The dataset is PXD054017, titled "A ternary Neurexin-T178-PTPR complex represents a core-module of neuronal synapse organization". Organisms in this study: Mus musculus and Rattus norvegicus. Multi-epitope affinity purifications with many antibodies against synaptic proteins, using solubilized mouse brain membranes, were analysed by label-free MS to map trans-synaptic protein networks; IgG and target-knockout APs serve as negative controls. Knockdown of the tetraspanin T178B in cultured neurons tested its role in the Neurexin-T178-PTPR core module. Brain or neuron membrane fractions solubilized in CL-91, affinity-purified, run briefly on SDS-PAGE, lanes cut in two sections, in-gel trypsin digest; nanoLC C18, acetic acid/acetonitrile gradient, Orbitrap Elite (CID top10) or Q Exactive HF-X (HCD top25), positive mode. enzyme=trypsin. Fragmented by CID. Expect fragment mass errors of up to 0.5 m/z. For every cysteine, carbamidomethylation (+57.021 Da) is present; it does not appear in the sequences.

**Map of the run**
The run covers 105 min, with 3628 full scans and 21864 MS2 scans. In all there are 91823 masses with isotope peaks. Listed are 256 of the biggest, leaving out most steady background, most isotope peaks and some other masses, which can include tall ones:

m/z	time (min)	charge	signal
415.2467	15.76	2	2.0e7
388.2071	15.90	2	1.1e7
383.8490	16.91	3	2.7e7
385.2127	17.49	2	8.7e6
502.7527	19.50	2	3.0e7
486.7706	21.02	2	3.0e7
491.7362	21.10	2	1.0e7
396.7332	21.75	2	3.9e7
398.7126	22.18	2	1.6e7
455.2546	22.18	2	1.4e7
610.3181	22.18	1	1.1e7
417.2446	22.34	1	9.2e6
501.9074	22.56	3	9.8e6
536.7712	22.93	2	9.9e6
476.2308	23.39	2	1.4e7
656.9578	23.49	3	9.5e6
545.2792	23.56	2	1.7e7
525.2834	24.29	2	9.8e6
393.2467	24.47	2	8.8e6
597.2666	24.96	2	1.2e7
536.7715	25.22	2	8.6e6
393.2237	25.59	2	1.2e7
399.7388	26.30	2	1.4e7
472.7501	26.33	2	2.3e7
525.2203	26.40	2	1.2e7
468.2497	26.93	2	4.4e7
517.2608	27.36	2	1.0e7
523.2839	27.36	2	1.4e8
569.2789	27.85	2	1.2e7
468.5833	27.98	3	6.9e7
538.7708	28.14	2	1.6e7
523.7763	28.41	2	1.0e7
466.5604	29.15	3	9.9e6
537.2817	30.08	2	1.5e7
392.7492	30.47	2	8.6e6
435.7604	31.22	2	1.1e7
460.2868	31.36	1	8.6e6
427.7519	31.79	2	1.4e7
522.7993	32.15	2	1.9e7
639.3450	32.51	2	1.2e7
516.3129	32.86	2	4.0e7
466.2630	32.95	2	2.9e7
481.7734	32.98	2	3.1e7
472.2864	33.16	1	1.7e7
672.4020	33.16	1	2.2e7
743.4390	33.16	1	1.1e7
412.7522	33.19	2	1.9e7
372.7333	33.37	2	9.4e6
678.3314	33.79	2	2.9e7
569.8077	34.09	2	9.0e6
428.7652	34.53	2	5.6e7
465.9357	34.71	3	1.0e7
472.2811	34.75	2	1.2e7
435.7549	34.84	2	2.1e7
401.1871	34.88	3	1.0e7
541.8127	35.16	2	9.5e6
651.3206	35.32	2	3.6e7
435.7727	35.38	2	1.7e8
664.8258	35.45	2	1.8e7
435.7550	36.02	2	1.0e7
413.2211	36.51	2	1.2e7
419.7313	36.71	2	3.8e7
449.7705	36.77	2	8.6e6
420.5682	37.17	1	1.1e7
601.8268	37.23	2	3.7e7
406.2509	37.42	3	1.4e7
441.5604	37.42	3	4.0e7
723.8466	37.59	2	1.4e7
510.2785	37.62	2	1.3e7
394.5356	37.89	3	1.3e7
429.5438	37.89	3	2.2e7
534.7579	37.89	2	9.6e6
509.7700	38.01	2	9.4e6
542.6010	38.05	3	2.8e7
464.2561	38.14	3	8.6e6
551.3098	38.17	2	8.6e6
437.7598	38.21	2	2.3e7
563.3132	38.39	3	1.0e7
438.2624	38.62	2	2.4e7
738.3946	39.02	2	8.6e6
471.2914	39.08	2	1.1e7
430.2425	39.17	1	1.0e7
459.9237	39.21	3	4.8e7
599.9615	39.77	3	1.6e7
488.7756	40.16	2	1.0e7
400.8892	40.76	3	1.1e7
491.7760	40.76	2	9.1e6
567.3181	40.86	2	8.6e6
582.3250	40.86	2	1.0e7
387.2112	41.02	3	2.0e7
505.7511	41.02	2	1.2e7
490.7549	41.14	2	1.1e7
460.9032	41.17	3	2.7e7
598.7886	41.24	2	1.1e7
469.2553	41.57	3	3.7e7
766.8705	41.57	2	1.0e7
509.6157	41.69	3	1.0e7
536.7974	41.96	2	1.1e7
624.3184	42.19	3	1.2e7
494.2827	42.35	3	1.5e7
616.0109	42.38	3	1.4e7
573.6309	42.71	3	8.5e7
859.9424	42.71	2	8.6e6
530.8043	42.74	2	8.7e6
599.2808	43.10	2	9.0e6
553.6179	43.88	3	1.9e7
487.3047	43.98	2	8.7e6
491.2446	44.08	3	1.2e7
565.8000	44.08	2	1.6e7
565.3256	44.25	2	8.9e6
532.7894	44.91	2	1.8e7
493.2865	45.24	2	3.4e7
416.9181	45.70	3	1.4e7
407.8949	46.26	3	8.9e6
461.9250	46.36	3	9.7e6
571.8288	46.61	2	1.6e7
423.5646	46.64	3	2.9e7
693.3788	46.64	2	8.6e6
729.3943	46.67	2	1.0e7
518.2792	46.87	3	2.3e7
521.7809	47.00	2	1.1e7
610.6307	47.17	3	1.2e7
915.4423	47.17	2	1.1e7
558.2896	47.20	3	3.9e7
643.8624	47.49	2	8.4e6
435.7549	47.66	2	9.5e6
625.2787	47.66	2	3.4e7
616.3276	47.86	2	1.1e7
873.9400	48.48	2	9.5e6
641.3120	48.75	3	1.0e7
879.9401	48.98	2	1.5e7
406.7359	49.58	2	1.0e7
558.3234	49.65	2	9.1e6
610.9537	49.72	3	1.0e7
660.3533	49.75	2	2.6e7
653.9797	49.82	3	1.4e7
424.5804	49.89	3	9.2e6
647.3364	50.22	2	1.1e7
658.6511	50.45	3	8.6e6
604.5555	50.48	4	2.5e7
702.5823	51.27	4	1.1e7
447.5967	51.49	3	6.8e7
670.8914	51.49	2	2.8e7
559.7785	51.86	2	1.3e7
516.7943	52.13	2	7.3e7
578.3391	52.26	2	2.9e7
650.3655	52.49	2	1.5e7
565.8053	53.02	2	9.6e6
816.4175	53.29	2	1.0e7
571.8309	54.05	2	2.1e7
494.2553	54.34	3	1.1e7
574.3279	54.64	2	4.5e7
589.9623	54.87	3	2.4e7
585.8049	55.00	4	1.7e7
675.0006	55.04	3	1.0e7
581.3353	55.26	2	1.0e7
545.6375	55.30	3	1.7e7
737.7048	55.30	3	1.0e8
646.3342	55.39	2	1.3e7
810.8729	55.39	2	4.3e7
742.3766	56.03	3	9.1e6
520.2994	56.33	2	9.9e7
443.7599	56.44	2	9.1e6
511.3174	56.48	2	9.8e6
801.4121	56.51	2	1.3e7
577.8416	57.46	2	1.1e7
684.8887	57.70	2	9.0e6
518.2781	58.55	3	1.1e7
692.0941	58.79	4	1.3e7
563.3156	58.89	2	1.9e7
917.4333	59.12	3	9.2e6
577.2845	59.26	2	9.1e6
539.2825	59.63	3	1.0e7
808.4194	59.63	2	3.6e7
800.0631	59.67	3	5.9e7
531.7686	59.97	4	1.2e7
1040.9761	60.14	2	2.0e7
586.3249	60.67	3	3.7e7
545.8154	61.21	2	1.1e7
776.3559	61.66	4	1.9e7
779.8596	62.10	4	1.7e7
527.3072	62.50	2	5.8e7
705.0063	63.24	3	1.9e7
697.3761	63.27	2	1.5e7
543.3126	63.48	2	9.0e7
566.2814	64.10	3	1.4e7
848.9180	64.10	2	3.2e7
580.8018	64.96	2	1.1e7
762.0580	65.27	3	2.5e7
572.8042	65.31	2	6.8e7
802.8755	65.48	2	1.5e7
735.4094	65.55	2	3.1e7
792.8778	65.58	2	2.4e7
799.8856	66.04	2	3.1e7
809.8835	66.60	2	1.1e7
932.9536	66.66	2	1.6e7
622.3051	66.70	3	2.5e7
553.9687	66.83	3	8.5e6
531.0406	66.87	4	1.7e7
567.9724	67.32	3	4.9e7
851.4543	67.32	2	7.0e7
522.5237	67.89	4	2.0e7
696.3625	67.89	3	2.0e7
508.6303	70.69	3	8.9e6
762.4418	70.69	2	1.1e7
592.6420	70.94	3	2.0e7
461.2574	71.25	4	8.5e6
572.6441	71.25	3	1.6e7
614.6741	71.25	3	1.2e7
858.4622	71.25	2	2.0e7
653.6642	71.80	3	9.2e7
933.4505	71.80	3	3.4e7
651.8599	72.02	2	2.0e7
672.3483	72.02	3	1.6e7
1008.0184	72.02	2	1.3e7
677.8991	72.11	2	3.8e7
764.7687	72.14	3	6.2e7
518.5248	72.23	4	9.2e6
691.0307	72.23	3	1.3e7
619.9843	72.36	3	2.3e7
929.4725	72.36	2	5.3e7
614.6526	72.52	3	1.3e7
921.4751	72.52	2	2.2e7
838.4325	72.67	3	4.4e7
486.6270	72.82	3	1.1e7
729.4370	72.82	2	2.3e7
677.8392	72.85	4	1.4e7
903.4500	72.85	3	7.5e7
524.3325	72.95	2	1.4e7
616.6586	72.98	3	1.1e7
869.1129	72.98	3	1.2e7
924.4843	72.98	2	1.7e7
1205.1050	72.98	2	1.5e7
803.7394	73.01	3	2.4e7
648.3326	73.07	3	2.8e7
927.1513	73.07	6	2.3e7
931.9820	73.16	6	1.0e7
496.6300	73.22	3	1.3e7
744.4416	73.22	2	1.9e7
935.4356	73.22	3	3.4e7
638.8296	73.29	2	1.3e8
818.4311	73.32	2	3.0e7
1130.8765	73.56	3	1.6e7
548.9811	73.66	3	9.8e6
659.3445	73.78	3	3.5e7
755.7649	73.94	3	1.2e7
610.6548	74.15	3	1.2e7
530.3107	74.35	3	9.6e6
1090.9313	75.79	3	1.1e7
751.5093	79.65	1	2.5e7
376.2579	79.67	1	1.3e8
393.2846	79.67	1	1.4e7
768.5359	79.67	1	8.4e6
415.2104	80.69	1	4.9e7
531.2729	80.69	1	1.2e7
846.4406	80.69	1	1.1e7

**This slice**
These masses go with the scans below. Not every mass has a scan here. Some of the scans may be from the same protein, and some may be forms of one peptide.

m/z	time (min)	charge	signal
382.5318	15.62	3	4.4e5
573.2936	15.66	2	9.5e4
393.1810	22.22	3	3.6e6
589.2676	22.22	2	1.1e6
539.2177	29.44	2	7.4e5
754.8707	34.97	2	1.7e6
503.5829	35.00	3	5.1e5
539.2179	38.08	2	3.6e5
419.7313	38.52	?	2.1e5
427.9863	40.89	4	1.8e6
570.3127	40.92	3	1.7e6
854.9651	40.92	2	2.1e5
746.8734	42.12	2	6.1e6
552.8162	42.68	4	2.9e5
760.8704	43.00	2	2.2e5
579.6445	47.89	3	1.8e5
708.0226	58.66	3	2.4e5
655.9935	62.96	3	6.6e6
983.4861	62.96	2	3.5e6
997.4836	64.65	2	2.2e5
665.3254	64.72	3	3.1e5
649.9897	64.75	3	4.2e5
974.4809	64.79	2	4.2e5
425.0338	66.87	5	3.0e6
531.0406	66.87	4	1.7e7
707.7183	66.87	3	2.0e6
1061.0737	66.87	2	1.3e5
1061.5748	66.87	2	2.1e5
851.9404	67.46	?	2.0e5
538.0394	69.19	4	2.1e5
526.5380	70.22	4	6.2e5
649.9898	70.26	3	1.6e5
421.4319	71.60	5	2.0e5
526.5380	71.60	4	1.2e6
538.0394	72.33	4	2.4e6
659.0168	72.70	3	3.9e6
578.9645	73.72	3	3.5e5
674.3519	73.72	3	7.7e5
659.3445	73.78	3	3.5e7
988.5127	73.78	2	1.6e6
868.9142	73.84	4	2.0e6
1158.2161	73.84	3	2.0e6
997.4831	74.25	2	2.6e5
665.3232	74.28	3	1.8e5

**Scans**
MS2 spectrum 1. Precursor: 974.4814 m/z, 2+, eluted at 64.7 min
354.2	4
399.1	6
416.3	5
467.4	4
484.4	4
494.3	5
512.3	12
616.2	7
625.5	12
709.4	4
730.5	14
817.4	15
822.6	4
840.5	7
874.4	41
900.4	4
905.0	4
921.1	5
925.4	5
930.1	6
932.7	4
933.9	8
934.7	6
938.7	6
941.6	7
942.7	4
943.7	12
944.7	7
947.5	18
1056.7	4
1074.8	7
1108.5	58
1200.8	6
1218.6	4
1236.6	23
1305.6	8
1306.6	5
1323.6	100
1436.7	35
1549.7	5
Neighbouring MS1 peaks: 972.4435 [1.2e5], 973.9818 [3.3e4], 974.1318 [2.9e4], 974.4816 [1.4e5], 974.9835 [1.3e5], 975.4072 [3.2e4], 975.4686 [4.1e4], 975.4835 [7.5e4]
Assigned peaks: y5 = 616.2, y6 +N = 730.5, y7 +S = 817.4, y8 +G = 874.4, y10 +FS = 1108.5, y11 +Q = 1236.6, y12 +S = 1323.6, y13 +I = 1436.7, y14 +L = 1549.7, b4 = 399.1, b5 +L = 512.3, b6 +I = 625.5, b8 +SQ = 840.5, b10 +FS = 1074.8, y3-H2O = 416.3, y12-H2O = 1305.6, b5-H2O = 494.3, b8-H2O = 822.6, b10-H2O = 1056.7, a5 = 484.4
Hits:
1. LGDLLISQFSGSNAE(-h2o)QMR, 70%
2. other, 30%

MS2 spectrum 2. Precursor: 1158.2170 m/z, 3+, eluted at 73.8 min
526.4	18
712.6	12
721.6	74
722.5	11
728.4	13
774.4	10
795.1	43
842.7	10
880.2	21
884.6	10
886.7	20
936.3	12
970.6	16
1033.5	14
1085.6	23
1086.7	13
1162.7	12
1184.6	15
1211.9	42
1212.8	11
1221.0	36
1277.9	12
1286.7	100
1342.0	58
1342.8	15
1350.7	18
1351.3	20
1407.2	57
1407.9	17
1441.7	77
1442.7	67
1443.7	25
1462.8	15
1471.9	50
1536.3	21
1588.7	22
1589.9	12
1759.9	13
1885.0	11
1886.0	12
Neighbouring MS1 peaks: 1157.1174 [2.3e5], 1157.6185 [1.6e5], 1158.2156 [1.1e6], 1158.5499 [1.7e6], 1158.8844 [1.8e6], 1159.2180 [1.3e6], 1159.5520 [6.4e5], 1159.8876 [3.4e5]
Assigned peaks: y4 = 526.4, y6 +SD = 728.4, y8 +EL = 970.6, y9 +D = 1085.6, y10 +V = 1184.6, y12 +PC = 1441.7, y12^2 = 721.6, y13 +F = 1588.7, y13^2 = 795.1, y15^2 +GL = 880.2, y21^2 = 1221.0, y24^2 +LQM = 1407.2, b7 = 774.4, b9 +QM = 1033.5, b10 +E = 1162.7, b16^2 = 886.7, b17 +L = 1885.0, y9 iso1 = 1086.7, y12 iso1 = 1442.7, y13 iso1 = 1589.9, b17 iso1 = 1886.0
Hits:
1. TGMLEELQMEPEVVQGLFPCVDELSDIHTR, 90%

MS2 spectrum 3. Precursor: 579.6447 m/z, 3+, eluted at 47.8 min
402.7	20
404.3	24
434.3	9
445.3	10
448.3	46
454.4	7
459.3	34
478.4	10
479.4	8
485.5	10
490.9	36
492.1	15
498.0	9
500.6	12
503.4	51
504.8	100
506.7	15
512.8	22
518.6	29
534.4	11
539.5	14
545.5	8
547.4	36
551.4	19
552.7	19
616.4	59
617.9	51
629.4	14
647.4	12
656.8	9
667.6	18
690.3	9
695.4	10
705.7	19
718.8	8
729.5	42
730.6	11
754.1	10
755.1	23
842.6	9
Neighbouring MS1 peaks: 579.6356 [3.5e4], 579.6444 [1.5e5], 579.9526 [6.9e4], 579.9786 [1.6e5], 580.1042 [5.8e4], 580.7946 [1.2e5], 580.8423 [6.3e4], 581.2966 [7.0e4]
Assigned peaks: y3 +TQR = 404.3, y4 +V = 503.4, y5 +L = 616.4, y6 +L = 729.5, y7 +I = 842.6, b4 = 478.4, b7^2 +QEC = 448.3, b8^2 +I = 504.8, b10^2 +LL = 617.9, b11^2 +V = 667.6, y6 iso1 = 730.6
Hits:
1. (fo)-RHGVQECILLVTQR, 30%
2. other, 70%

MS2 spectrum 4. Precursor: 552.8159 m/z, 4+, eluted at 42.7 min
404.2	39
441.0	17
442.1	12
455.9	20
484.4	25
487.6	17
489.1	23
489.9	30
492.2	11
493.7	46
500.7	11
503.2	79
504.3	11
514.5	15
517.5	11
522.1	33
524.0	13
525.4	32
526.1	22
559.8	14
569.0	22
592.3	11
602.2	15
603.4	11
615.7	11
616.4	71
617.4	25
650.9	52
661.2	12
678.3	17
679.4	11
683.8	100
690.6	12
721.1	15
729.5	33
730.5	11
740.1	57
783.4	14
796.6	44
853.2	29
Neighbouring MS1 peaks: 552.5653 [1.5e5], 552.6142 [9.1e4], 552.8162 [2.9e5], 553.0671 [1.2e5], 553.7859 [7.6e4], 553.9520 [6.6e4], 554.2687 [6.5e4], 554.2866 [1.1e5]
Assigned peaks: y3 +TQR = 404.2, y4 +V = 503.2, y5 +L = 616.4, y6 +L = 729.5, y16^3 = 650.9, b13^2 = 740.1, b13^3 = 493.7, b14^2 +L = 796.6, b15^2 +L = 853.2, b12^2 or y17^3 = 683.8, y4 iso1 = 504.3, y5 iso1 = 617.4, y6 iso1 = 730.5
Hits:
1. SAVLKRHGVQECILLVTQR isolated at M+1, 90%

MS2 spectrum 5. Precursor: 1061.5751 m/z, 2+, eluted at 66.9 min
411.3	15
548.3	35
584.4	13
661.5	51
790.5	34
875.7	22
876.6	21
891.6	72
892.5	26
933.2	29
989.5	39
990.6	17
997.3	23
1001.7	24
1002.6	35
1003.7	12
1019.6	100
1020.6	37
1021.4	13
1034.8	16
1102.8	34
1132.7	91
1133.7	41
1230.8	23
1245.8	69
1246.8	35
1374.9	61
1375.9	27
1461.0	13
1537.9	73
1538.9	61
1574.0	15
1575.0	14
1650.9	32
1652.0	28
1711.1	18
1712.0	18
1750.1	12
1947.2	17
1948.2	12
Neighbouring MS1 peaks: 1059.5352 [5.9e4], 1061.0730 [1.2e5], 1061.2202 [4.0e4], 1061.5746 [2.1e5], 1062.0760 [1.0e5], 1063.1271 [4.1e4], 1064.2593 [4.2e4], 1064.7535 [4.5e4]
Assigned peaks: y3 +HVR = 411.3, y4 +H = 548.3, y5 +L = 661.5, y6 +E = 790.5, y7 +T = 891.6, y8 +Q = 1019.6, y9 +I = 1132.7, y10 +L = 1245.8, y11 +E = 1374.9, y12 +Y = 1537.9, y13 +I = 1650.9, y14 +V = 1750.1, y14^2 = 875.7, y15^2 +D = 933.2, y16^2 +Q = 997.3, b5 = 584.4, b8 +YEL = 989.5, b9 +I = 1102.8, b10 +Q = 1230.8, b12 +TE = 1461.0, b13 +L = 1574.0, b14 +H = 1711.1, b16 +HV = 1947.2, y8-H2O = 1001.7, y8-NH3 = 1002.6, y7 iso1 = 892.5, b8 iso1 = 990.6, y8-NH3 iso1 = 1003.7, y8 iso1 = 1020.6, y9 iso1 = 1133.7, y10 iso1 = 1246.8, y11 iso1 = 1375.9, y12 iso1 = 1538.9, b13 iso1 = 1575.0, y13 iso1 = 1652.0, b14 iso1 = 1712.0, b16 iso1 = 1948.2
Hits:
1. KQDVIYELIQTELHHVR isolated at M+1, 99%

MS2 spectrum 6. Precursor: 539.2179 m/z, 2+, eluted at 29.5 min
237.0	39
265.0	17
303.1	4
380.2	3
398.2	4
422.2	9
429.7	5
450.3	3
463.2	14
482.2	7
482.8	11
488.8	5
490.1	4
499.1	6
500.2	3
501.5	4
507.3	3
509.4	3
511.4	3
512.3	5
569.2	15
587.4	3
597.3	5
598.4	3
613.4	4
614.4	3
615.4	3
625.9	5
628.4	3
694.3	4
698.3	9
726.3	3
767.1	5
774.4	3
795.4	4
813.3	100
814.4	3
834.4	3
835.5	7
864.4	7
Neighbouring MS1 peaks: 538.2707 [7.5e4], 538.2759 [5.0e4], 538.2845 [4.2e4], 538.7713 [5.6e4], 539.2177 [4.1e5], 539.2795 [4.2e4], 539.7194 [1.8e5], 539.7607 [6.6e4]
Assigned peaks: y3 +CSR = 422.2, y4 +F = 569.2, y5 +E = 698.3, y6 +S(fo) = 813.3, y7^2 +Y = 488.8, b2 +TY = 265.0, b3 +S(fo) = 380.2, a2 = 237.0, y6 iso1 = 814.4
Hits:
1. TYS(fo)EFCSR, 80%
2. TYSEFCS(fo)R, 5%
Same sequence; the site is what is uncertain.

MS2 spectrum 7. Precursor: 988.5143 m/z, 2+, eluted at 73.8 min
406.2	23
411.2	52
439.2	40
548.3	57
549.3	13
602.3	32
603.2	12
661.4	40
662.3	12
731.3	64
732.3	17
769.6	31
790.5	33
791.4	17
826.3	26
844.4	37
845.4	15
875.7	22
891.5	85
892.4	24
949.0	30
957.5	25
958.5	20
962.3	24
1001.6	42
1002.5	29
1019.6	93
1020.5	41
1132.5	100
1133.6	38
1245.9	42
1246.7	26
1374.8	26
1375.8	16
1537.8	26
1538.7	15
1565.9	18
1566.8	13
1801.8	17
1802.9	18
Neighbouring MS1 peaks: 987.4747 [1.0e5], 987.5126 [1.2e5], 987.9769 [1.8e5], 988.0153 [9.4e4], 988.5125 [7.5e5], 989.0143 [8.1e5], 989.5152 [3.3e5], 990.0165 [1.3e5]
Assigned peaks: y3 +HVR = 411.2, y4 +H = 548.3, y5 +L = 661.4, y6 +E = 790.5, y7 +T = 891.5, y8 +Q = 1019.6, y9 +I = 1132.5, y10 +L = 1245.9, y11 +E = 1374.8, y12 +Y = 1537.8, y12^2 = 769.6, y14^2 +VI = 875.7, b4 = 439.2, b5 +Y = 602.3, b6 +E = 731.3, b7 +L = 844.4, b8 +I = 957.5, b13 = 1565.9, b15 +HV = 1801.8, b7-H2O = 826.3, y4 iso1 = 549.3, b5 iso1 = 603.2, y5 iso1 = 662.3, b6 iso1 = 732.3, y6 iso1 = 791.4, b7 iso1 = 845.4, y7 iso1 = 892.4, y8 iso1 = 1020.5, y9 iso1 = 1133.6, y10 iso1 = 1246.7, y11 iso1 = 1375.8, y12 iso1 = 1538.7, b13 iso1 = 1566.8, b15 iso1 = 1802.9
Hits:
1. (pyro)-QDVIYELIQTELHHVR, 99%

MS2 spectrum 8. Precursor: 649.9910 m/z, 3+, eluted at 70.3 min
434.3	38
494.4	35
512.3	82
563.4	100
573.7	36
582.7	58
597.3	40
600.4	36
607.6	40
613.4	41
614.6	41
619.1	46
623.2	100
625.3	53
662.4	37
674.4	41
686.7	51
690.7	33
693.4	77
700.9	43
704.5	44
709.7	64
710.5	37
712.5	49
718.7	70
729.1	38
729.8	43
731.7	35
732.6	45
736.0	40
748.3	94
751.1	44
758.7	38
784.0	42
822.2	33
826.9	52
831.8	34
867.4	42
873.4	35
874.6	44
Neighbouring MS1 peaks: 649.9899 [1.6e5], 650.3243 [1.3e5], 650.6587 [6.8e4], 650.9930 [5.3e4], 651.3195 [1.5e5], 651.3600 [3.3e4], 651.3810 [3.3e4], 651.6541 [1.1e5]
Assigned peaks: y3 +QMR = 434.3, y4 +E = 563.4, y6 +NA = 748.3, y8 +GS(-h2o) = 874.6, y11^2 +QFS = 619.1, y12^2 +S = 662.4, b5 = 512.3, b6 +I = 625.3, b7 +S = 712.5, b14^2 = 693.4, b16^2 +EQ = 822.2
Hits:
1. LGDLLISQFSGS(-h2o)NAEQMR, 35%
2. other, 65%

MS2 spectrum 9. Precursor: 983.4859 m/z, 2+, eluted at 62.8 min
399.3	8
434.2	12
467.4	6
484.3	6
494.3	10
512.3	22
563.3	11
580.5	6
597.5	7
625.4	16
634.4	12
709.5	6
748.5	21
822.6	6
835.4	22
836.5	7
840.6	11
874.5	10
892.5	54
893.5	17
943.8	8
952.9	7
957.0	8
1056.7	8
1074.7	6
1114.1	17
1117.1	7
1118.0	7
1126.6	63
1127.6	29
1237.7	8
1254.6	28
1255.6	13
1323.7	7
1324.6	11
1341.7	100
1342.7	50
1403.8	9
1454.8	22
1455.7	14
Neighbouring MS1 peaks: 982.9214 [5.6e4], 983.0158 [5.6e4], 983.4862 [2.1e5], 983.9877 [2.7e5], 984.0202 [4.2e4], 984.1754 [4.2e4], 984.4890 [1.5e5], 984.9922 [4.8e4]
Assigned peaks: y3 +QMR = 434.2, y4 +E = 563.3, y5 +A = 634.4, y6 +N = 748.5, y7 +S = 835.4, y8 +G = 892.5, y10 +FS = 1126.6, y11 +Q = 1254.6, y12 +S = 1341.7, y13 +I = 1454.8, b4 = 399.3, b5 +L = 512.3, b6 +I = 625.4, b8 +SQ = 840.6, b10 +FS = 1074.7, b14 = 1403.8, y8-H2O = 874.5, y11-NH3 = 1237.7, y12-H2O = 1323.7, y12-NH3 = 1324.6, b5-H2O = 494.3, b8-H2O = 822.6, b10-H2O = 1056.7, a5 = 484.3, a6 = 597.5, y7 iso1 = 836.5, y8 iso1 = 893.5, y10 iso1 = 1127.6, y11 iso1 = 1255.6, y12 iso1 = 1342.7, y13 iso1 = 1455.7
Hits:
1. LGDLLISQFSGSNAEQMR, 99%

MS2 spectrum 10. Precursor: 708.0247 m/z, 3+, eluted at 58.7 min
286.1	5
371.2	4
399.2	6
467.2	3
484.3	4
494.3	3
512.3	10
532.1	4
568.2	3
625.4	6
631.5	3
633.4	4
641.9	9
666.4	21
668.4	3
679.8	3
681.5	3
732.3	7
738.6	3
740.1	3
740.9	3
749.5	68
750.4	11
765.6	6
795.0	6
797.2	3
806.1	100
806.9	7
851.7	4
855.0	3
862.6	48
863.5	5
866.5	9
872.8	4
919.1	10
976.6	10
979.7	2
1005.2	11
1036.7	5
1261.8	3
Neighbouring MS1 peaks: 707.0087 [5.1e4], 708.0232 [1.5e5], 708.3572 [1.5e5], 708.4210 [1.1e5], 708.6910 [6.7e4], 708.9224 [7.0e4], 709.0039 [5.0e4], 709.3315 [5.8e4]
Assigned peaks: y10^2 = 568.2, y11^2 +F = 641.9, y13^2 +SQ = 749.5, y14^2 +I = 806.1, y15^2 +L = 862.6, y16^2 +L = 919.1, y17^2 +D = 976.6, y18^2 +G = 1005.2, b3 +LGD = 286.1, b4 +L = 399.2, b5 +L = 512.3, b6 +I = 625.4, a4 = 371.2, a5 = 484.3
Hits:
1. LGDLLISQFS(fo)GSNAEQMRK, 15%
2. LGDLLISQFSGS(fo)NAEQMRK, 15%
3. other, 70%
Same sequence; the site is what is uncertain.

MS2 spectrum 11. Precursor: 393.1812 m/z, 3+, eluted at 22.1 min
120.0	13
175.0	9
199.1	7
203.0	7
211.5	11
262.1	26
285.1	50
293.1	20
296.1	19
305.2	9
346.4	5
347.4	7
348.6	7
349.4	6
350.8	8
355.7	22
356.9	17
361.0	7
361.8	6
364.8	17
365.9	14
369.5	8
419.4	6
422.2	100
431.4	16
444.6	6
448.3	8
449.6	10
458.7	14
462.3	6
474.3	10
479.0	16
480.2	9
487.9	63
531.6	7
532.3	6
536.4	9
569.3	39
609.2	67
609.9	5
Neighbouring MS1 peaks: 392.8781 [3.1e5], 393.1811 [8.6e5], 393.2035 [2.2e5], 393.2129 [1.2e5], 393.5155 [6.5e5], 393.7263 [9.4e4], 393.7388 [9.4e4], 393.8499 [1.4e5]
Assigned peaks: y1 +R = 175.0, y2 +S = 262.1, y3 +C = 422.2, y3^2 = 211.5, y4 +F = 569.3, y4^2 = 285.1, b5 = 609.2, b5^2 = 305.2, b7^2 +FC = 458.7, b5-H2O^2 = 296.1, b7-H2O^2 = 449.6, immonium F = 120.0
Hits:
1. KTYSEFCSR, 99%

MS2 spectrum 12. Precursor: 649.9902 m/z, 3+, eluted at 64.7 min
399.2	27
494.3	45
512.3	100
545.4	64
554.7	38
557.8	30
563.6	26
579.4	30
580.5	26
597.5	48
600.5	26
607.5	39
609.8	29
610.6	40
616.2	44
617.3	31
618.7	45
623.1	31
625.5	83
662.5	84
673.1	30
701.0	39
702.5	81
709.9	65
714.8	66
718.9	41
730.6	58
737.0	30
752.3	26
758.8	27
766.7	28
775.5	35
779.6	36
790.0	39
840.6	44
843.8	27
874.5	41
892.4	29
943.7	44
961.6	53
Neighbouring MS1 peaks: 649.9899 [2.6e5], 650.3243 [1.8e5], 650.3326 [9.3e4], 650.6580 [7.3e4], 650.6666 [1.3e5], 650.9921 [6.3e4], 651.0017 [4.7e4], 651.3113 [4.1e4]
Assigned peaks: nothing assigned
Hits: no confident match

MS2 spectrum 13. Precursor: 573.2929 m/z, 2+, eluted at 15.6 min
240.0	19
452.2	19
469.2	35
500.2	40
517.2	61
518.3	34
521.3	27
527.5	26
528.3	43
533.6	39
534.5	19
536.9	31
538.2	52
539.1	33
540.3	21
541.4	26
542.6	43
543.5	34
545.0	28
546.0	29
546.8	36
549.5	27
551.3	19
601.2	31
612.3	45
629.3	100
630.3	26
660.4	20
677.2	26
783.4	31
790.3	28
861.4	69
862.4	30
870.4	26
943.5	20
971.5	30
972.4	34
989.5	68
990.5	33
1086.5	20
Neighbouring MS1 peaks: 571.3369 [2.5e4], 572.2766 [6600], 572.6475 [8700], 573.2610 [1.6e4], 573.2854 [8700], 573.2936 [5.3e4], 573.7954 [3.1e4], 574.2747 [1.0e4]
Assigned peaks: y5 = 517.2, y6 +C = 677.2, y7 +L = 790.3, y8 +A = 861.4, y9 +Q = 989.5, b4 = 469.2, b5 +C = 629.3, b7 +PG = 783.4, b8 +S = 870.4, b9 +T = 971.5, b4-NH3 = 452.2, b5-NH3 = 612.3, a9 = 943.5, b5 iso1 = 630.3, y8 iso1 = 862.4, y9 iso1 = 990.5
Hits:
1. RQALCPGSTR, 99%

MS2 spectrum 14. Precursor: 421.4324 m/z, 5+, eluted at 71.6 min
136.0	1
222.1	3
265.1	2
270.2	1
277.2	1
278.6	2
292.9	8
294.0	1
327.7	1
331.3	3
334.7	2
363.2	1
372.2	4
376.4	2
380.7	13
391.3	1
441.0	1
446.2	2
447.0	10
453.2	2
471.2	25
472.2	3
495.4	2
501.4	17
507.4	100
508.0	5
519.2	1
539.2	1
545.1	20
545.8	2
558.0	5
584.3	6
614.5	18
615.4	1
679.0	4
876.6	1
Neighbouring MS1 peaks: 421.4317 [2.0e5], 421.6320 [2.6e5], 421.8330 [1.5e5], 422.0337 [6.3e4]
Assigned peaks: y5^2 = 331.3, y8^2 +QT(-h2o)E = 501.4, y9^2 +I = 558.0, y10^2 +L = 614.5, y11^2 +E = 679.0, y12^3 +Y = 507.4, y13^3 +I = 545.1, b3 +KQD = 372.2, b4 +V = 471.2, b5 +I = 584.3, b5^2 = 292.9, b8^2 +YEL = 495.4, y11-H2O^3 = 447.0, b4 iso1 = 472.2
Hits:
1. KQDVIYELIQT(-h2o)ELHHVR, 50%
2. KQDVIYELIQTE(-h2o)LHHVR, 35%
3. other, 15%
Same sequence; the site is what is uncertain.

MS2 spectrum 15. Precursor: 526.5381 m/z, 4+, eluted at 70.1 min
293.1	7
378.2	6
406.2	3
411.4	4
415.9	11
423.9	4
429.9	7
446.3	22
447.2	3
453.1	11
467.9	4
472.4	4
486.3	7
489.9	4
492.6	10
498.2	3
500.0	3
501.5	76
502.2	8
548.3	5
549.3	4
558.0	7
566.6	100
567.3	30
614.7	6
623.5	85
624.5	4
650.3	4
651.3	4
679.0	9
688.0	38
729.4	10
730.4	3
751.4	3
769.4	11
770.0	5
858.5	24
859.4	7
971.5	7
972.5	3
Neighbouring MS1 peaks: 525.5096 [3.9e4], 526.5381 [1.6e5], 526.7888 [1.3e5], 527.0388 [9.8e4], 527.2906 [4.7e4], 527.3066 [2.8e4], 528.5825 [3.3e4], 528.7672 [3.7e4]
Against scan 7, the neutral mass is about 127.11 Da heavier. Recurring here: scan 7's y3. Shifted by that mass: that scan's b5 to 729.4 (b6 here), b6 to 858.5 (b7 here), b7 to 971.5 (b8 here).
Assigned peaks: y3 +HVR = 411.4, y7^2 = 446.3, y9^2 +IQ = 566.6, y10^2 +L = 623.5, y10^3 = 415.9, y11^2 +E = 688.0, b6 = 729.4, b7 +E = 858.5, b7^2 = 429.9, b8 +L = 971.5, b8^2 = 486.3, y8-H2O^2 = 501.5, y11-H2O^2 = 679.0, y11-H2O^3 or b4 = 453.1, y12^2 or b13-H2O^2 = 769.4, b6 iso1 = 730.4, b7 iso1 = 859.4, b8 iso1 = 972.5
Hits:
1. KQD(-h2o)VIYELIQTELHHVR, 80%
2. KQDVIYE(-h2o)LIQTELHHVR, 5%
3. other, 15%
Same sequence; the site is what is uncertain.

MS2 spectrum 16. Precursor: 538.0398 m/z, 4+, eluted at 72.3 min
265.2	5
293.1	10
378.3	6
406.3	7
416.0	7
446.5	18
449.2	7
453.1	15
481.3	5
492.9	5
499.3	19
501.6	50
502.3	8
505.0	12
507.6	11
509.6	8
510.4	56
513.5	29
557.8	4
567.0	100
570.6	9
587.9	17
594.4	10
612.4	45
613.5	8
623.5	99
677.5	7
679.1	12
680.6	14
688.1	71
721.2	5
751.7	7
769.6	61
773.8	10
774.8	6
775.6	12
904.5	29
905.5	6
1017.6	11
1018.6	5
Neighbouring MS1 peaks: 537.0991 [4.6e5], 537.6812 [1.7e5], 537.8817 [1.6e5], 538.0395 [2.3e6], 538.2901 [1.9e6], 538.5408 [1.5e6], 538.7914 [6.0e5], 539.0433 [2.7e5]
Relative to scan 7, this peptide measures about 173.12 Da heavier. Recurring here: that scan's y12^2. Shifted by that mass: scan 7's b4 to 612.4 (b5 here), b6 to 904.5 (b7 here), b7 to 1017.6 (b8 here).
Assigned peaks: y7^2 = 446.5, y8^2 +Q = 510.4, y9^2 +I = 567.0, y9^3 = 378.3, y10^2 +L = 623.5, y10^3 = 416.0, y11^2 +E = 688.1, y12^2 +Y = 769.6, y12^3 = 513.5, b4 = 499.3, b5 +I = 612.4, b7 +YE = 904.5, b8 +L = 1017.6, b8^2 = 509.6, b11^2 +IQT = 680.6, y11-H2O^2 = 679.1, b4-H2O = 481.3, b5-H2O = 594.4, b7^2 or y11-H2O^3 = 453.1, b5 iso1 = 613.5, b7 iso1 = 905.5, b8 iso1 = 1018.6
Hits:
1. K(fo)QDVIYELIQTELHHVR, 65%
2. (fo)-KQDVIYELIQTELHHVR, 15%
3. other, 20%
Same sequence; the site is what is uncertain.

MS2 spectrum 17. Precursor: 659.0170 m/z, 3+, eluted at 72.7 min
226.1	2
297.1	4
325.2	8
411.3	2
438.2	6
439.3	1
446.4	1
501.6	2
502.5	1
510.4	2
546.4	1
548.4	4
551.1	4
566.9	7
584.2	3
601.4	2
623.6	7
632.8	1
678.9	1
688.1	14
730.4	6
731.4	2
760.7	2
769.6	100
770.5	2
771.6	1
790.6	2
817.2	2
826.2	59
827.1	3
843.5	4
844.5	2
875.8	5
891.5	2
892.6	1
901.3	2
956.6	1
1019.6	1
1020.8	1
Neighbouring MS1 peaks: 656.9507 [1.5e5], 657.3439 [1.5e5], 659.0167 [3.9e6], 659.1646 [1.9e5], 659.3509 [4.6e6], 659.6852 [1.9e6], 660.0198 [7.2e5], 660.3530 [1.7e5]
Relative to scan 7, this peptide measures about 0.98 Da lighter. Shared peaks include scan 7's y3, y4, y7, y8, y12^2 and y14^2.
Assigned peaks: y3 +HVR = 411.3, y4 +H = 548.4, y7 +TEL = 891.5, y8 +Q = 1019.6, y9^2 +I = 566.9, y10^2 +L = 623.6, y11^2 +E = 688.1, y12^2 +Y = 769.6, y13^2 +I = 826.2, y13^3 = 551.1, y14^2 +V = 875.8, b3 +QD(-h2o)V = 325.2, b4 +I = 438.2, b6 +YE = 730.4, b7 +L = 843.5, a3 = 297.1, b4 iso1 = 439.3, b6 iso1 = 731.4, b7 iso1 = 844.5, y7 iso1 = 892.6
Hits:
1. QD(-h2o)VIYELIQTELHHVR, 85%
2. other, 15%

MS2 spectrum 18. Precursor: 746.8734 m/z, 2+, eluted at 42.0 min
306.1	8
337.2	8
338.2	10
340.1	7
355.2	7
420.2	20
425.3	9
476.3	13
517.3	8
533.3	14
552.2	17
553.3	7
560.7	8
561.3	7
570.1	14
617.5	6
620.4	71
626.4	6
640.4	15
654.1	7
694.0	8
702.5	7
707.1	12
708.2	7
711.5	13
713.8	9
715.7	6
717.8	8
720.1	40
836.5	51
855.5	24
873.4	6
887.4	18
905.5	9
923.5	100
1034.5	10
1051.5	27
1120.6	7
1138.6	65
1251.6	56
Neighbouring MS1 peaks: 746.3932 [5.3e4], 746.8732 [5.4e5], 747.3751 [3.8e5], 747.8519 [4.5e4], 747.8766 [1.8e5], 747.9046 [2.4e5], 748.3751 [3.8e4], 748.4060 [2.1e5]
Assigned peaks: y2 +MR = 306.1, y3 +N = 420.2, y4 +L = 533.3, y5 +S = 620.4, y7 +TD = 836.5, y8 +S = 923.5, y9 +Q = 1051.5, y10 +S = 1138.6, y10^2 = 570.1, y11 +L = 1251.6, y11^2 = 626.4, b3 +QIL = 355.2, b8 = 873.4, y8-H2O = 905.5, y9-NH3 = 1034.5, y9-H2O^2 = 517.3, y10-H2O = 1120.6, y11-H2O^2 = 617.5, b3-H2O = 337.2, b3-NH3 = 338.2, b4-NH3 = 425.3, b5-H2O = 552.2, b6-NH3 = 640.4, b8-H2O = 855.5
Hits:
1. QILSQSTDSLNMR, 99%

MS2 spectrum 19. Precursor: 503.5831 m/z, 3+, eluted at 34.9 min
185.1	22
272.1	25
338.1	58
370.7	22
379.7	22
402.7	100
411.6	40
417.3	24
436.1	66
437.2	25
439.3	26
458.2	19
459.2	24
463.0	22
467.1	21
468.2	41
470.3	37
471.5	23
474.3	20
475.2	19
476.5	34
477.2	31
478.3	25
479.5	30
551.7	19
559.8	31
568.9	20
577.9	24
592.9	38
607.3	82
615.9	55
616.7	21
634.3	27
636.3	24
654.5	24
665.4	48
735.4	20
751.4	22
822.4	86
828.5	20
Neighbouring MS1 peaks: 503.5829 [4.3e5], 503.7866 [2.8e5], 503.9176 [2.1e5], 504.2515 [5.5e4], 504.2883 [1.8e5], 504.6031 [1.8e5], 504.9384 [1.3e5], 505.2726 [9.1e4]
Against scan 18, this peptide measures about 16.00 Da heavier. Moved by the same mass, divided by the ion's charge: scan 18's y3 to 436.1, y5 to 636.3, y10^2 to 577.9, y11^2 to 634.3.
Assigned peaks: y3 +NM(ox)R = 436.1, y5 +SL = 636.3, y6 +D = 751.4, y8^2 +ST = 470.3, y10^2 +SQ = 577.9, y11^2 +L = 634.3, b7^2 = 379.7, y10-H2O^2 = 568.9, b7-H2O^2 = 370.7
Hits:
1. QILSQSTDSLNM(ox)R, 99%

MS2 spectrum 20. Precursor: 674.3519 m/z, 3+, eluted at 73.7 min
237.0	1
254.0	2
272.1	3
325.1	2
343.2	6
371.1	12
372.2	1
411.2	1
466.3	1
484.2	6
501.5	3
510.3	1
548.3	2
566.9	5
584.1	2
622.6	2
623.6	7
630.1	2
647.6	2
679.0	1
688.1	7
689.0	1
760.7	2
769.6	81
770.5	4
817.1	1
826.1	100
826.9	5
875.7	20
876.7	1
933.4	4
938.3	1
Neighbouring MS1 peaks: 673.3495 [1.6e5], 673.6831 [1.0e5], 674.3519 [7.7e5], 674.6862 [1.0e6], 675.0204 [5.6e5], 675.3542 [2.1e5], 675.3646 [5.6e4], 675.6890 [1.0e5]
Compared with scan 7, the neutral mass is about 45.02 Da heavier. Recurring here: that scan's y4, y12^2 and y14^2. Moved by the same mass: that scan's b4 to 484.2.
Assigned peaks: y4 = 548.3, y9^2 = 566.9, y10^2 +L = 623.6, y11^2 +E = 688.1, y12^2 +Y = 769.6, y13^2 +I = 826.1, y14^2 +V = 875.7, y14^3 = 584.1, b2 +(fo)-QD = 272.1, b3 +V = 371.1, b4 +I = 484.2, b2-H2O = 254.0, a3 = 343.2, b3 iso1 = 372.2
Hits:
1. (fo)-QDVIYELIQTELHHVR, 85%
2. other, 15%

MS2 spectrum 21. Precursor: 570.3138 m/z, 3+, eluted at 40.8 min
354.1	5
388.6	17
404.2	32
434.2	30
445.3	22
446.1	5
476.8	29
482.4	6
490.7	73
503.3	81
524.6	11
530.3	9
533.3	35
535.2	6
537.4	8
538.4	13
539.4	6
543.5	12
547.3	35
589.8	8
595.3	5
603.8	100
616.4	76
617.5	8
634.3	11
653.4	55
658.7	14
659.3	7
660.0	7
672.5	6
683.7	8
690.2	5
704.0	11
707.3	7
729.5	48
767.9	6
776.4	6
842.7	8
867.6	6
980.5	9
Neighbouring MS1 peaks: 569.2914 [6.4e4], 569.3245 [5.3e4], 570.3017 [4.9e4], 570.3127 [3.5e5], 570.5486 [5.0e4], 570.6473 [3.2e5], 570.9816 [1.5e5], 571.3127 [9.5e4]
Assigned peaks: y3 +TQR = 404.2, y4 +V = 503.3, y5 +L = 616.4, y6 +L = 729.5, y7 +I = 842.7, b6 = 707.3, b6^2 = 354.1, b7^2 +C = 434.2, b8 +I = 980.5, b8^2 = 490.7, b9^2 +L = 547.3, b10^2 +L = 603.8, b11^2 +V = 653.4, b12^2 +T = 704.0, b9-H2O^2 = 538.4, y5 iso1 = 617.5
Hits:
1. RHGVQECILLVTQR, 99%

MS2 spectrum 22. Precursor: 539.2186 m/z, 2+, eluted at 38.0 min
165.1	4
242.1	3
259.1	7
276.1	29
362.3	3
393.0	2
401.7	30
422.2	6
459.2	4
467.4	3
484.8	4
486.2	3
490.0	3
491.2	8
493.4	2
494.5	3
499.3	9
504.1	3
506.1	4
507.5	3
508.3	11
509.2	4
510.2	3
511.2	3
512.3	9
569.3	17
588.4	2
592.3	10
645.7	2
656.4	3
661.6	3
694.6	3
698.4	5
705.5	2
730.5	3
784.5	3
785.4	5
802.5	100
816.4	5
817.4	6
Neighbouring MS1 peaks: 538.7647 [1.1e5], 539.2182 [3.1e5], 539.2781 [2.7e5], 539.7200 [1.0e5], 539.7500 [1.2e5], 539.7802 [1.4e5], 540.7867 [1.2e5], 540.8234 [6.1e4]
Compared with scan 11, the neutral mass is about 100.10 Da lighter. Recurring here: scan 11's y3 and y4. Shifted by that mass: that scan's b5 to 509.2 (b4 here).
Assigned peaks: y3 +CSR = 422.2, y4 +F = 569.3, y5 +E = 698.4, y6 +S = 785.4, b4 = 509.2, b5 +F = 656.4, b6 +C = 816.4, b3-H2O = 362.3, b4-H2O = 491.2, b2-NH3 or y4-H2O^2 = 276.1
Hits:
1. (fo)-TYSEFCSR, 80%
2. T(fo)YSEFCSR, 5%
Same sequence; the site is what is uncertain.

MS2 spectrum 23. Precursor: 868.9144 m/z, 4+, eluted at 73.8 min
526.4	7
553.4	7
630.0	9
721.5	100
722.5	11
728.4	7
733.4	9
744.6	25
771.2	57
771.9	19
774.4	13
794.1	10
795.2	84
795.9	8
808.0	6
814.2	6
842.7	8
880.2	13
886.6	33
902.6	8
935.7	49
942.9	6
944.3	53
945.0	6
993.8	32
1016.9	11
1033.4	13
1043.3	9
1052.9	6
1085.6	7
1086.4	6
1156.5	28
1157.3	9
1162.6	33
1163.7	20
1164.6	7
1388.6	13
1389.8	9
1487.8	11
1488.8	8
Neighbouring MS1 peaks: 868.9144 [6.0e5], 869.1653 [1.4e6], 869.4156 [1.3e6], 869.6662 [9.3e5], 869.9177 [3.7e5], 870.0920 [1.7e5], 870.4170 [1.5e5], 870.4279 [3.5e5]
Same neutral mass as scan 2, at another charge and at about the same time. Recurring here: that scan's b10, b16^2, y4, y6, y9, y12^2, y13^2 and y15^2.
Assigned peaks: y4 = 526.4, y6 +SD = 728.4, y9 +DEL = 1085.6, y12^2 +PCV = 721.5, y13^2 +F = 795.2, y15^2 +GL = 880.2, y16^2 +Q = 944.3, y16^3 = 630.0, y17^2 +V = 993.8, y18^2 +V = 1043.3, y20^2 +PE = 1156.5, y20^3 = 771.2, y21^3 +E = 814.2, b7 = 774.4, b8 +Q = 902.6, b9 +M = 1033.4, b10 +E = 1162.6, b12 +PE = 1388.6, b13 +V = 1487.8, b13^2 = 744.6, b14^2 +V = 794.1, b16^2 +QG = 886.6, b17^2 +L = 942.9, b18^2 +F = 1016.9, y9 iso1 = 1086.4, b10 iso1 = 1163.7, b12 iso1 = 1389.8, b13 iso1 = 1488.8
Hits:
1. TGMLEELQMEPEVVQGLFPCVDELSDIHTR, 90%

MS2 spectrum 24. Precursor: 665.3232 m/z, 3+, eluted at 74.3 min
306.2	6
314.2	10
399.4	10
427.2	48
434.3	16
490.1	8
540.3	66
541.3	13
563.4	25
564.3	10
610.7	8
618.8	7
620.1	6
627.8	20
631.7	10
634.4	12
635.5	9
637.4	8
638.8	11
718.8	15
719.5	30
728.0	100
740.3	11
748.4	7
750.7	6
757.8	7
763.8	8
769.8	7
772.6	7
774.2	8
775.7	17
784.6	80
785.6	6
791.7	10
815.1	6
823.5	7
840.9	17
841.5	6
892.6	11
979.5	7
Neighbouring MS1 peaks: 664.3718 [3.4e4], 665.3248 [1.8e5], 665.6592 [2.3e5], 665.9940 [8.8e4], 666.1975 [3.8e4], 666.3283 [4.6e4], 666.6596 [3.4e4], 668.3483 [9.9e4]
Against scan 9, this peptide measures about 27.99 Da heavier. The peaks in common include scan 9's y3, y4, y5, y6 and y8. Shifted by that mass: scan 9's b4 to 427.2, b5 to 540.3.
Assigned peaks: y2 +MR = 306.2, y3 +Q = 434.3, y4 +E = 563.4, y5 +A = 634.4, y6 +N = 748.4, y8 +GS = 892.6, y9 +S = 979.5, y11^2 +QF = 627.8, y13^2 +IS = 728.0, y14^2 +L = 784.6, y15^2 +L = 840.9, b3 +(fo)-LGD = 314.2, b4 +L = 427.2, b5 +L = 540.3, b7 +IS = 740.3, y11-H2O^2 = 618.8, y14-H2O^2 = 775.7, a4 = 399.4, b5 iso1 = 541.3, y4 iso1 = 564.3
Hits:
1. (fo)-LGDLLISQFSGSNAEQMR, 90%

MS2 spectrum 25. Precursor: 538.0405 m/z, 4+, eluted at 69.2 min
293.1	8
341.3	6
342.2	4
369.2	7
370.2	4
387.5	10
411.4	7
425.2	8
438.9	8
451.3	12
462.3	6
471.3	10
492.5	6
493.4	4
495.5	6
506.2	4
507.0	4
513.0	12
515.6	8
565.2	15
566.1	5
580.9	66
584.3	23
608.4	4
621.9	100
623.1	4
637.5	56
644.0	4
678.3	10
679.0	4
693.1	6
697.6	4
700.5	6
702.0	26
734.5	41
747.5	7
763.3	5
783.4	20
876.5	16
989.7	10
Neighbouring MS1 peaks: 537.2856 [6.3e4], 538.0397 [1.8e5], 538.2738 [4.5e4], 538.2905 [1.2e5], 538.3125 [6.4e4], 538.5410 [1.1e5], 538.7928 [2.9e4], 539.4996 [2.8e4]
Assigned peaks: y3 +HVR = 411.4, y9^2 = 580.9, y10^2 +L = 637.5, y11^2 +E = 702.0, y12^2 +Y = 783.4, b4 = 471.3, b5 +I = 584.3, b6 +Y = 747.5, b7 +E = 876.5, b7^2 = 438.9, b8 +L = 989.7, b8^2 = 495.5, y8-H2O^2 = 515.6
Hits:
1. KQDVIYELIQT(fo)ELHHVR, 35%
2. other, 65%

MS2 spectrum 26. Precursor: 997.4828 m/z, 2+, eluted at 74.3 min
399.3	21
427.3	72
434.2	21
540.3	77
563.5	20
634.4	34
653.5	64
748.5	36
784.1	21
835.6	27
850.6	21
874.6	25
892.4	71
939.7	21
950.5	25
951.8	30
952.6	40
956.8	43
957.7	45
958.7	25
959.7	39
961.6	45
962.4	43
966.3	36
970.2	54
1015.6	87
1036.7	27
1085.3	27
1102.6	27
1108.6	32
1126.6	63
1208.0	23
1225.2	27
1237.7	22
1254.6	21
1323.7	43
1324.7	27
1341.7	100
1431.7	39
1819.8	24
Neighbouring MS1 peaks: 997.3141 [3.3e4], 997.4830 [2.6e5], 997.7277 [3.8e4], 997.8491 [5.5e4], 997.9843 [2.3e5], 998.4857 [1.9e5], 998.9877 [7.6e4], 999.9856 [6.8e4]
The same neutral mass as scan 24, at another charge and at about the same time. Shared peaks include scan 24's b4, b5, y3, y4, y5, y6 and y8.
Assigned peaks: y3 +QMR = 434.2, y4 +E = 563.5, y5 +A = 634.4, y6 +N = 748.5, y7 +S = 835.6, y8 +G = 892.4, y10 +FS = 1126.6, y11 +Q = 1254.6, y12 +S = 1341.7, b4 = 427.3, b5 +L = 540.3, b6 +I = 653.5, b9 +SQF = 1015.6, b10 +S = 1102.6, b14 = 1431.7, b17 +EQM = 1819.8, y8-H2O = 874.6, b8-H2O = 850.6, a4 = 399.3
Hits:
1. (fo)-LGDLLISQFSGSNAEQMR, 90%

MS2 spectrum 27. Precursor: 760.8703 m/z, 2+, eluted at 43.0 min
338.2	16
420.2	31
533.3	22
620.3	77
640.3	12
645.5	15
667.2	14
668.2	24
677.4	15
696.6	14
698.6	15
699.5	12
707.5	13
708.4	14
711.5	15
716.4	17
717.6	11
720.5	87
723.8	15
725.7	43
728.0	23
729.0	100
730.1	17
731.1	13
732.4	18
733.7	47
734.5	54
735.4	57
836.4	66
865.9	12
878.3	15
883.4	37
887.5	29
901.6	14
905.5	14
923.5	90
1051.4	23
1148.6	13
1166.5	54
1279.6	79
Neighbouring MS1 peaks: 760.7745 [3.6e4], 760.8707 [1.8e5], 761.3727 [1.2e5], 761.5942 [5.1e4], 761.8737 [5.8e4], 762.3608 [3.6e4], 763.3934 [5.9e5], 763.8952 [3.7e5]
Against scan 18, this peptide measures about 27.99 Da heavier. Recurring here: scan 18's y3, y4, y5, y7, y8 and y9. Moved by the same mass, divided by the ion's charge: scan 18's b8 to 901.6, y10 to 1166.5, y11 to 1279.6, y11^2 to 640.3.
Assigned peaks: y3 +NMR = 420.2, y4 +L = 533.3, y5 +S = 620.3, y6 +D = 735.4, y7 +T = 836.4, y8 +S = 923.5, y9 +Q = 1051.4, y10 +S(fo) = 1166.5, y11 +L = 1279.6, y11^2 = 640.3, b8 = 901.6, y8-H2O = 905.5, b3-NH3 = 338.2, b8-H2O = 883.4
Hits:
1. QILS(fo)QSTDSLNMR, 90%

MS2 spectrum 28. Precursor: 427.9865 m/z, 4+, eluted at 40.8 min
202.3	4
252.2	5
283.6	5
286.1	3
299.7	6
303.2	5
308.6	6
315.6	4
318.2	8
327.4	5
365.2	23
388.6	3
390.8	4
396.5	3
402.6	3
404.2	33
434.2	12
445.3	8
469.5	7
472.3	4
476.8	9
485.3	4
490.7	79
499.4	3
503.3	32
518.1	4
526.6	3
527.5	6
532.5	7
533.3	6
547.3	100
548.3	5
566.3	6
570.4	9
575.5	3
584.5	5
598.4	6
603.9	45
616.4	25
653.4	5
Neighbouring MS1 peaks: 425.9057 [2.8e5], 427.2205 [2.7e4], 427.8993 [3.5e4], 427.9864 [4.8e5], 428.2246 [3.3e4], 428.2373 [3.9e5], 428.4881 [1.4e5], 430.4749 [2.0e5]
Same neutral mass as scan 21, at another charge and at about the same time. The peaks in common include scan 21's b7^2, b8^2, b9^2, b10^2, b11^2, y3, y4 and y5.
Assigned peaks: y2 +QR = 303.2, y3 +T = 404.2, y4 +V = 503.3, y5 +L = 616.4, y9^2 = 566.3, b7^2 = 434.2, b8^2 +I = 490.7, b9^2 +L = 547.3, b10^2 +L = 603.9, b11^2 +V = 653.4, y4-H2O = 485.3, y5-H2O = 598.4, y6^2 or b9^3 = 365.2
Hits:
1. RHGVQECILLVTQR, 99%

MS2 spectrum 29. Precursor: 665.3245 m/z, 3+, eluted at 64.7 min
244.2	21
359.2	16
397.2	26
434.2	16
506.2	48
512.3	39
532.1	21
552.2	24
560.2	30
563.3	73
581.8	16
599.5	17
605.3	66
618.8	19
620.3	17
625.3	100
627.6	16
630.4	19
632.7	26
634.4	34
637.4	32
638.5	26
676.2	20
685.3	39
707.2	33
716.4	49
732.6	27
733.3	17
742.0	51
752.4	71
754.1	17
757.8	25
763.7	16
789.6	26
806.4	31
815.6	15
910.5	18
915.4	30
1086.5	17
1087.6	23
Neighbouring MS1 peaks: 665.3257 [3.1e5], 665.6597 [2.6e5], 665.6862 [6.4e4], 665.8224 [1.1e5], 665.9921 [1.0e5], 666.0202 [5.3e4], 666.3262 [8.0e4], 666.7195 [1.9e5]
Assigned peaks: y3 +QMR = 434.2, y4 +E = 563.3, y5 +A = 634.4, y11^2 = 627.6, y12^2 +S(fo) = 685.3, y13^2 +I = 742.0, b5 = 512.3, b6 +I = 625.3, b10^2 = 552.2, b14^2 = 716.4, b17^2 +EQM = 910.5, y11-H2O^2 = 618.8, y12-H2O^2 = 676.2, y14-H2O^2 = 789.6
Hits:
1. LGDLLIS(fo)QFSGSNAEQMR, 20%
2. LGDLLISQFS(fo)GSNAEQMR, 10%
3. LGDLLISQFSGS(fo)NAEQMR, 10%
4. other, 60%
Same sequence; the site is what is uncertain.

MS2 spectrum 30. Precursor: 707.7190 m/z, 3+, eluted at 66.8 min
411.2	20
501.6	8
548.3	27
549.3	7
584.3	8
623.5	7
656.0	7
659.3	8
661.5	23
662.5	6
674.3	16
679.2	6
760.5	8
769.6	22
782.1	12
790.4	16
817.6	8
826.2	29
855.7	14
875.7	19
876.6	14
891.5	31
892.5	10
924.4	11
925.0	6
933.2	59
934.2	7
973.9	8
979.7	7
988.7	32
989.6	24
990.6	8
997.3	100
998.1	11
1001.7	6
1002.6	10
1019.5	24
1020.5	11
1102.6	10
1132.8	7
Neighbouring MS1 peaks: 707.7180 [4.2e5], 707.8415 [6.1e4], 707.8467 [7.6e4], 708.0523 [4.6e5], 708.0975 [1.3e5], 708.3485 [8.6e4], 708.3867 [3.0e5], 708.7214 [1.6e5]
Against scan 20, the neutral mass is about 100.10 Da heavier. Shared peaks include that scan's y4, y10^2, y12^2, y13^2 and y14^2. Shifted by that mass: that scan's b4 to 584.3 (b5 here).
Assigned peaks: y3 +HVR = 411.2, y4 +H = 548.3, y5 +L = 661.5, y6 +E = 790.4, y7 +T = 891.5, y8 +Q = 1019.5, y9 +I = 1132.8, y10^2 +L = 623.5, y12^2 +YE = 769.6, y13^2 +I = 826.2, y14^2 +V = 875.7, y15^2 +D = 933.2, y16^2 +Q = 997.3, b5 = 584.3, b9 = 1102.6, b16^2 = 973.9, y12-H2O^2 = 760.5, y4 iso1 = 549.3, y5 iso1 = 662.5, y7 iso1 = 892.5, y8 iso1 = 1020.5
Hits:
1. KQDVIYELIQTELHHVR, 99%

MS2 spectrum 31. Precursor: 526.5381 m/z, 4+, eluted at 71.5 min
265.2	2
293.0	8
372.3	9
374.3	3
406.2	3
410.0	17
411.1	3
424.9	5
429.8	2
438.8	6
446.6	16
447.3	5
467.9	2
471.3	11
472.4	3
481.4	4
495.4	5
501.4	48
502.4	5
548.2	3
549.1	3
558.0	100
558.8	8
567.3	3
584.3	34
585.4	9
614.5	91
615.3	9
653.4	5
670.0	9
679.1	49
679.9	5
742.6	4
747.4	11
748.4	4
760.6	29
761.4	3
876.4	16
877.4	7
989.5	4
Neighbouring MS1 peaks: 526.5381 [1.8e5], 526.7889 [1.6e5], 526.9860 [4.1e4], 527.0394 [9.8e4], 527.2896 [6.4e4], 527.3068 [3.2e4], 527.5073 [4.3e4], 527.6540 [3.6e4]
Assigned peaks: y4 = 548.2, y8^2 = 501.4, y9^2 +I = 558.0, y10^2 +L = 614.5, y10^3 = 410.0, y11^2 +E = 679.1, y12^2 +Y = 760.6, b3 +KQD = 372.3, b4 +V = 471.3, b5 +I = 584.3, b6 +Y = 747.4, b6^2 = 374.3, b7 +E = 876.4, b7^2 = 438.8, b8 +L = 989.5, b8^2 = 495.4, y11-H2O^2 = 670.0, b5-NH3 = 567.3, b4 iso1 = 472.4, b5 iso1 = 585.4, b6 iso1 = 748.4, b7 iso1 = 877.4
Hits:
1. KQDVIYELIQT(-h2o)ELHHVR, 50%
2. KQDVIYELIQTE(-h2o)LHHVR, 35%
3. other, 15%
Same sequence; the site is what is uncertain.

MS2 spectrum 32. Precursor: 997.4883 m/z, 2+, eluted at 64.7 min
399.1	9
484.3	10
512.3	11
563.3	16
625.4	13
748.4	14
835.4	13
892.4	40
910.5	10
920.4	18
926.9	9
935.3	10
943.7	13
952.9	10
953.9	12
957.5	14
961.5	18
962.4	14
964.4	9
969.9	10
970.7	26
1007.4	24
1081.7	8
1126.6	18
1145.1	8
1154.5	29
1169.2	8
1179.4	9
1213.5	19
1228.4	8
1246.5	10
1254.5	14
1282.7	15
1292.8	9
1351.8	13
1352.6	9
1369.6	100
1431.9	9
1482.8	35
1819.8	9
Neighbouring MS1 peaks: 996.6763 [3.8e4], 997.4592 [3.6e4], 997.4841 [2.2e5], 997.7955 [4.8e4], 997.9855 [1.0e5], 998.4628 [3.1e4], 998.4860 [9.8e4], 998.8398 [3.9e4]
The same precursor as scan 26, but 10 min earlier. A modification may sit on another residue here, which would move the fragments between the two sites. Shared peaks include that scan's b17, y4, y6, y7 and y8.
Assigned peaks: y4 = 563.3, y6 +NA = 748.4, y7 +S = 835.4, y8 +G = 892.4, y9 +S(fo) = 1007.4, y10 +F = 1154.5, y11 +Q = 1282.7, y12 +S = 1369.6, y13 +I = 1482.8, b4 = 399.1, b5 +L = 512.3, b6 +I = 625.4, b17 = 1819.8, a5 = 484.3
Hits:
1. LGDLLISQFS(fo)GSNAEQMR, 75%
2. LGDLLISQFSGS(fo)NAEQMR, 10%
3. other, 15%
Same sequence; the site is what is uncertain.

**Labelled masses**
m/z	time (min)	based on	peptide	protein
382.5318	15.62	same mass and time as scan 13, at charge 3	RQALCPGSTR	Arhgef2
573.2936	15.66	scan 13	RQALCPGSTR	Arhgef2
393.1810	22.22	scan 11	KTYSEFCSR	Arhgef2
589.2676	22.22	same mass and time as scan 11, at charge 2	KTYSEFCSR	Arhgef2
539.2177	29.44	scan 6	TYS(fo)EFCSR (site uncertain)	Arhgef2
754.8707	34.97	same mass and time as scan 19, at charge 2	QILSQSTDSLNM(ox)R	Arhgef2
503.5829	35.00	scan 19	QILSQSTDSLNM(ox)R	Arhgef2
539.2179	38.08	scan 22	(fo)-TYSEFCSR (site uncertain)	Arhgef2
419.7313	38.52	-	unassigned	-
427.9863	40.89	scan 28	RHGVQECILLVTQR	Arhgef2
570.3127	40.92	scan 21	RHGVQECILLVTQR	Arhgef2
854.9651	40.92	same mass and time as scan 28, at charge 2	RHGVQECILLVTQR	Arhgef2
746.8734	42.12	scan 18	QILSQSTDSLNMR	Arhgef2
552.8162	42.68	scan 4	SAVLKRHGVQECILLVTQR isolated at M+1	Arhgef2
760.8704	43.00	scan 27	QILS(fo)QSTDSLNMR	Arhgef2
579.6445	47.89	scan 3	(fo)-RHGVQECILLVTQR (only a guess)	Arhgef2, if the peptide is right
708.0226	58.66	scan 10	LGDLLISQFS(fo)GSNAEQMRK (only a guess)	Arhgef2, if the peptide is right
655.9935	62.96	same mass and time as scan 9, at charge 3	LGDLLISQFSGSNAEQMR	Arhgef2
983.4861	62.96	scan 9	LGDLLISQFSGSNAEQMR	Arhgef2
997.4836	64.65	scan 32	LGDLLISQFS(fo)GSNAEQMR (site uncertain)	Arhgef2
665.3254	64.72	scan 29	LGDLLIS(fo)QFSGSNAEQMR (only a guess)	Arhgef2, if the peptide is right
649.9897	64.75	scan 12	unassigned	-
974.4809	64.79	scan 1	LGDLLISQFSGSNAE(-h2o)QMR (uncertain)	Arhgef2, if the peptide is right
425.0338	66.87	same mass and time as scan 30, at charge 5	KQDVIYELIQTELHHVR	Arhgef2
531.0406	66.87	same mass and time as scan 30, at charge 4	KQDVIYELIQTELHHVR	Arhgef2
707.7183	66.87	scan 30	KQDVIYELIQTELHHVR	Arhgef2
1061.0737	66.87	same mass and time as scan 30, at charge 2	KQDVIYELIQTELHHVR	Arhgef2
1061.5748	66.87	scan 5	KQDVIYELIQTELHHVR isolated at M+1	Arhgef2
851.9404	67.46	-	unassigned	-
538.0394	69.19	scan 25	KQDVIYELIQT(fo)ELHHVR (only a guess)	Arhgef2, if the peptide is right
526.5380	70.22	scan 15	KQD(-h2o)VIYELIQTELHHVR (site uncertain)	Arhgef2
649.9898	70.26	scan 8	LGDLLISQFSGS(-h2o)NAEQMR (only a guess)	Arhgef2, if the peptide is right
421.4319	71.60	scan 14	KQDVIYELIQT(-h2o)ELHHVR (site uncertain)	Arhgef2
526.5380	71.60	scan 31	KQDVIYELIQT(-h2o)ELHHVR (site uncertain)	Arhgef2
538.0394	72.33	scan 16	K(fo)QDVIYELIQTELHHVR (uncertain)	Arhgef2, if the peptide is right
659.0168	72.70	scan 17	QD(-h2o)VIYELIQTELHHVR	Arhgef2
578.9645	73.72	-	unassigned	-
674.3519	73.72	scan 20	(fo)-QDVIYELIQTELHHVR	Arhgef2
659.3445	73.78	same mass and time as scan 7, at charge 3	(pyro)-QDVIYELIQTELHHVR	Arhgef2
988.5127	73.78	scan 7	(pyro)-QDVIYELIQTELHHVR	Arhgef2
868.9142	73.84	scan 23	TGMLEELQMEPEVVQGLFPCVDELSDIHTR	Arhgef2
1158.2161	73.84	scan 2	TGMLEELQMEPEVVQGLFPCVDELSDIHTR	Arhgef2
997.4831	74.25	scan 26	(fo)-LGDLLISQFSGSNAEQMR	Arhgef2
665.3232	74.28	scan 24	(fo)-LGDLLISQFSGSNAEQMR	Arhgef2

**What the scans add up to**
- Scans 2, 4, 5, 6, 7, 9, 11, 13, 14, 15, 17, 18, 19, 20, 21, 22, 23, 24, 26, 27, 28, 30, 31 and 32: 10 peptides of Rho guanine nucleotide exchange factor 2 (Arhgef2, Q60875, Mus musculus). These scans cover residues 169-181, 237-253, 264-293, 303-312, 319-345 and 373-391 of its 985 residues. Scans 1, 3, 8, 10, 16, 25 and 29 may belong here too.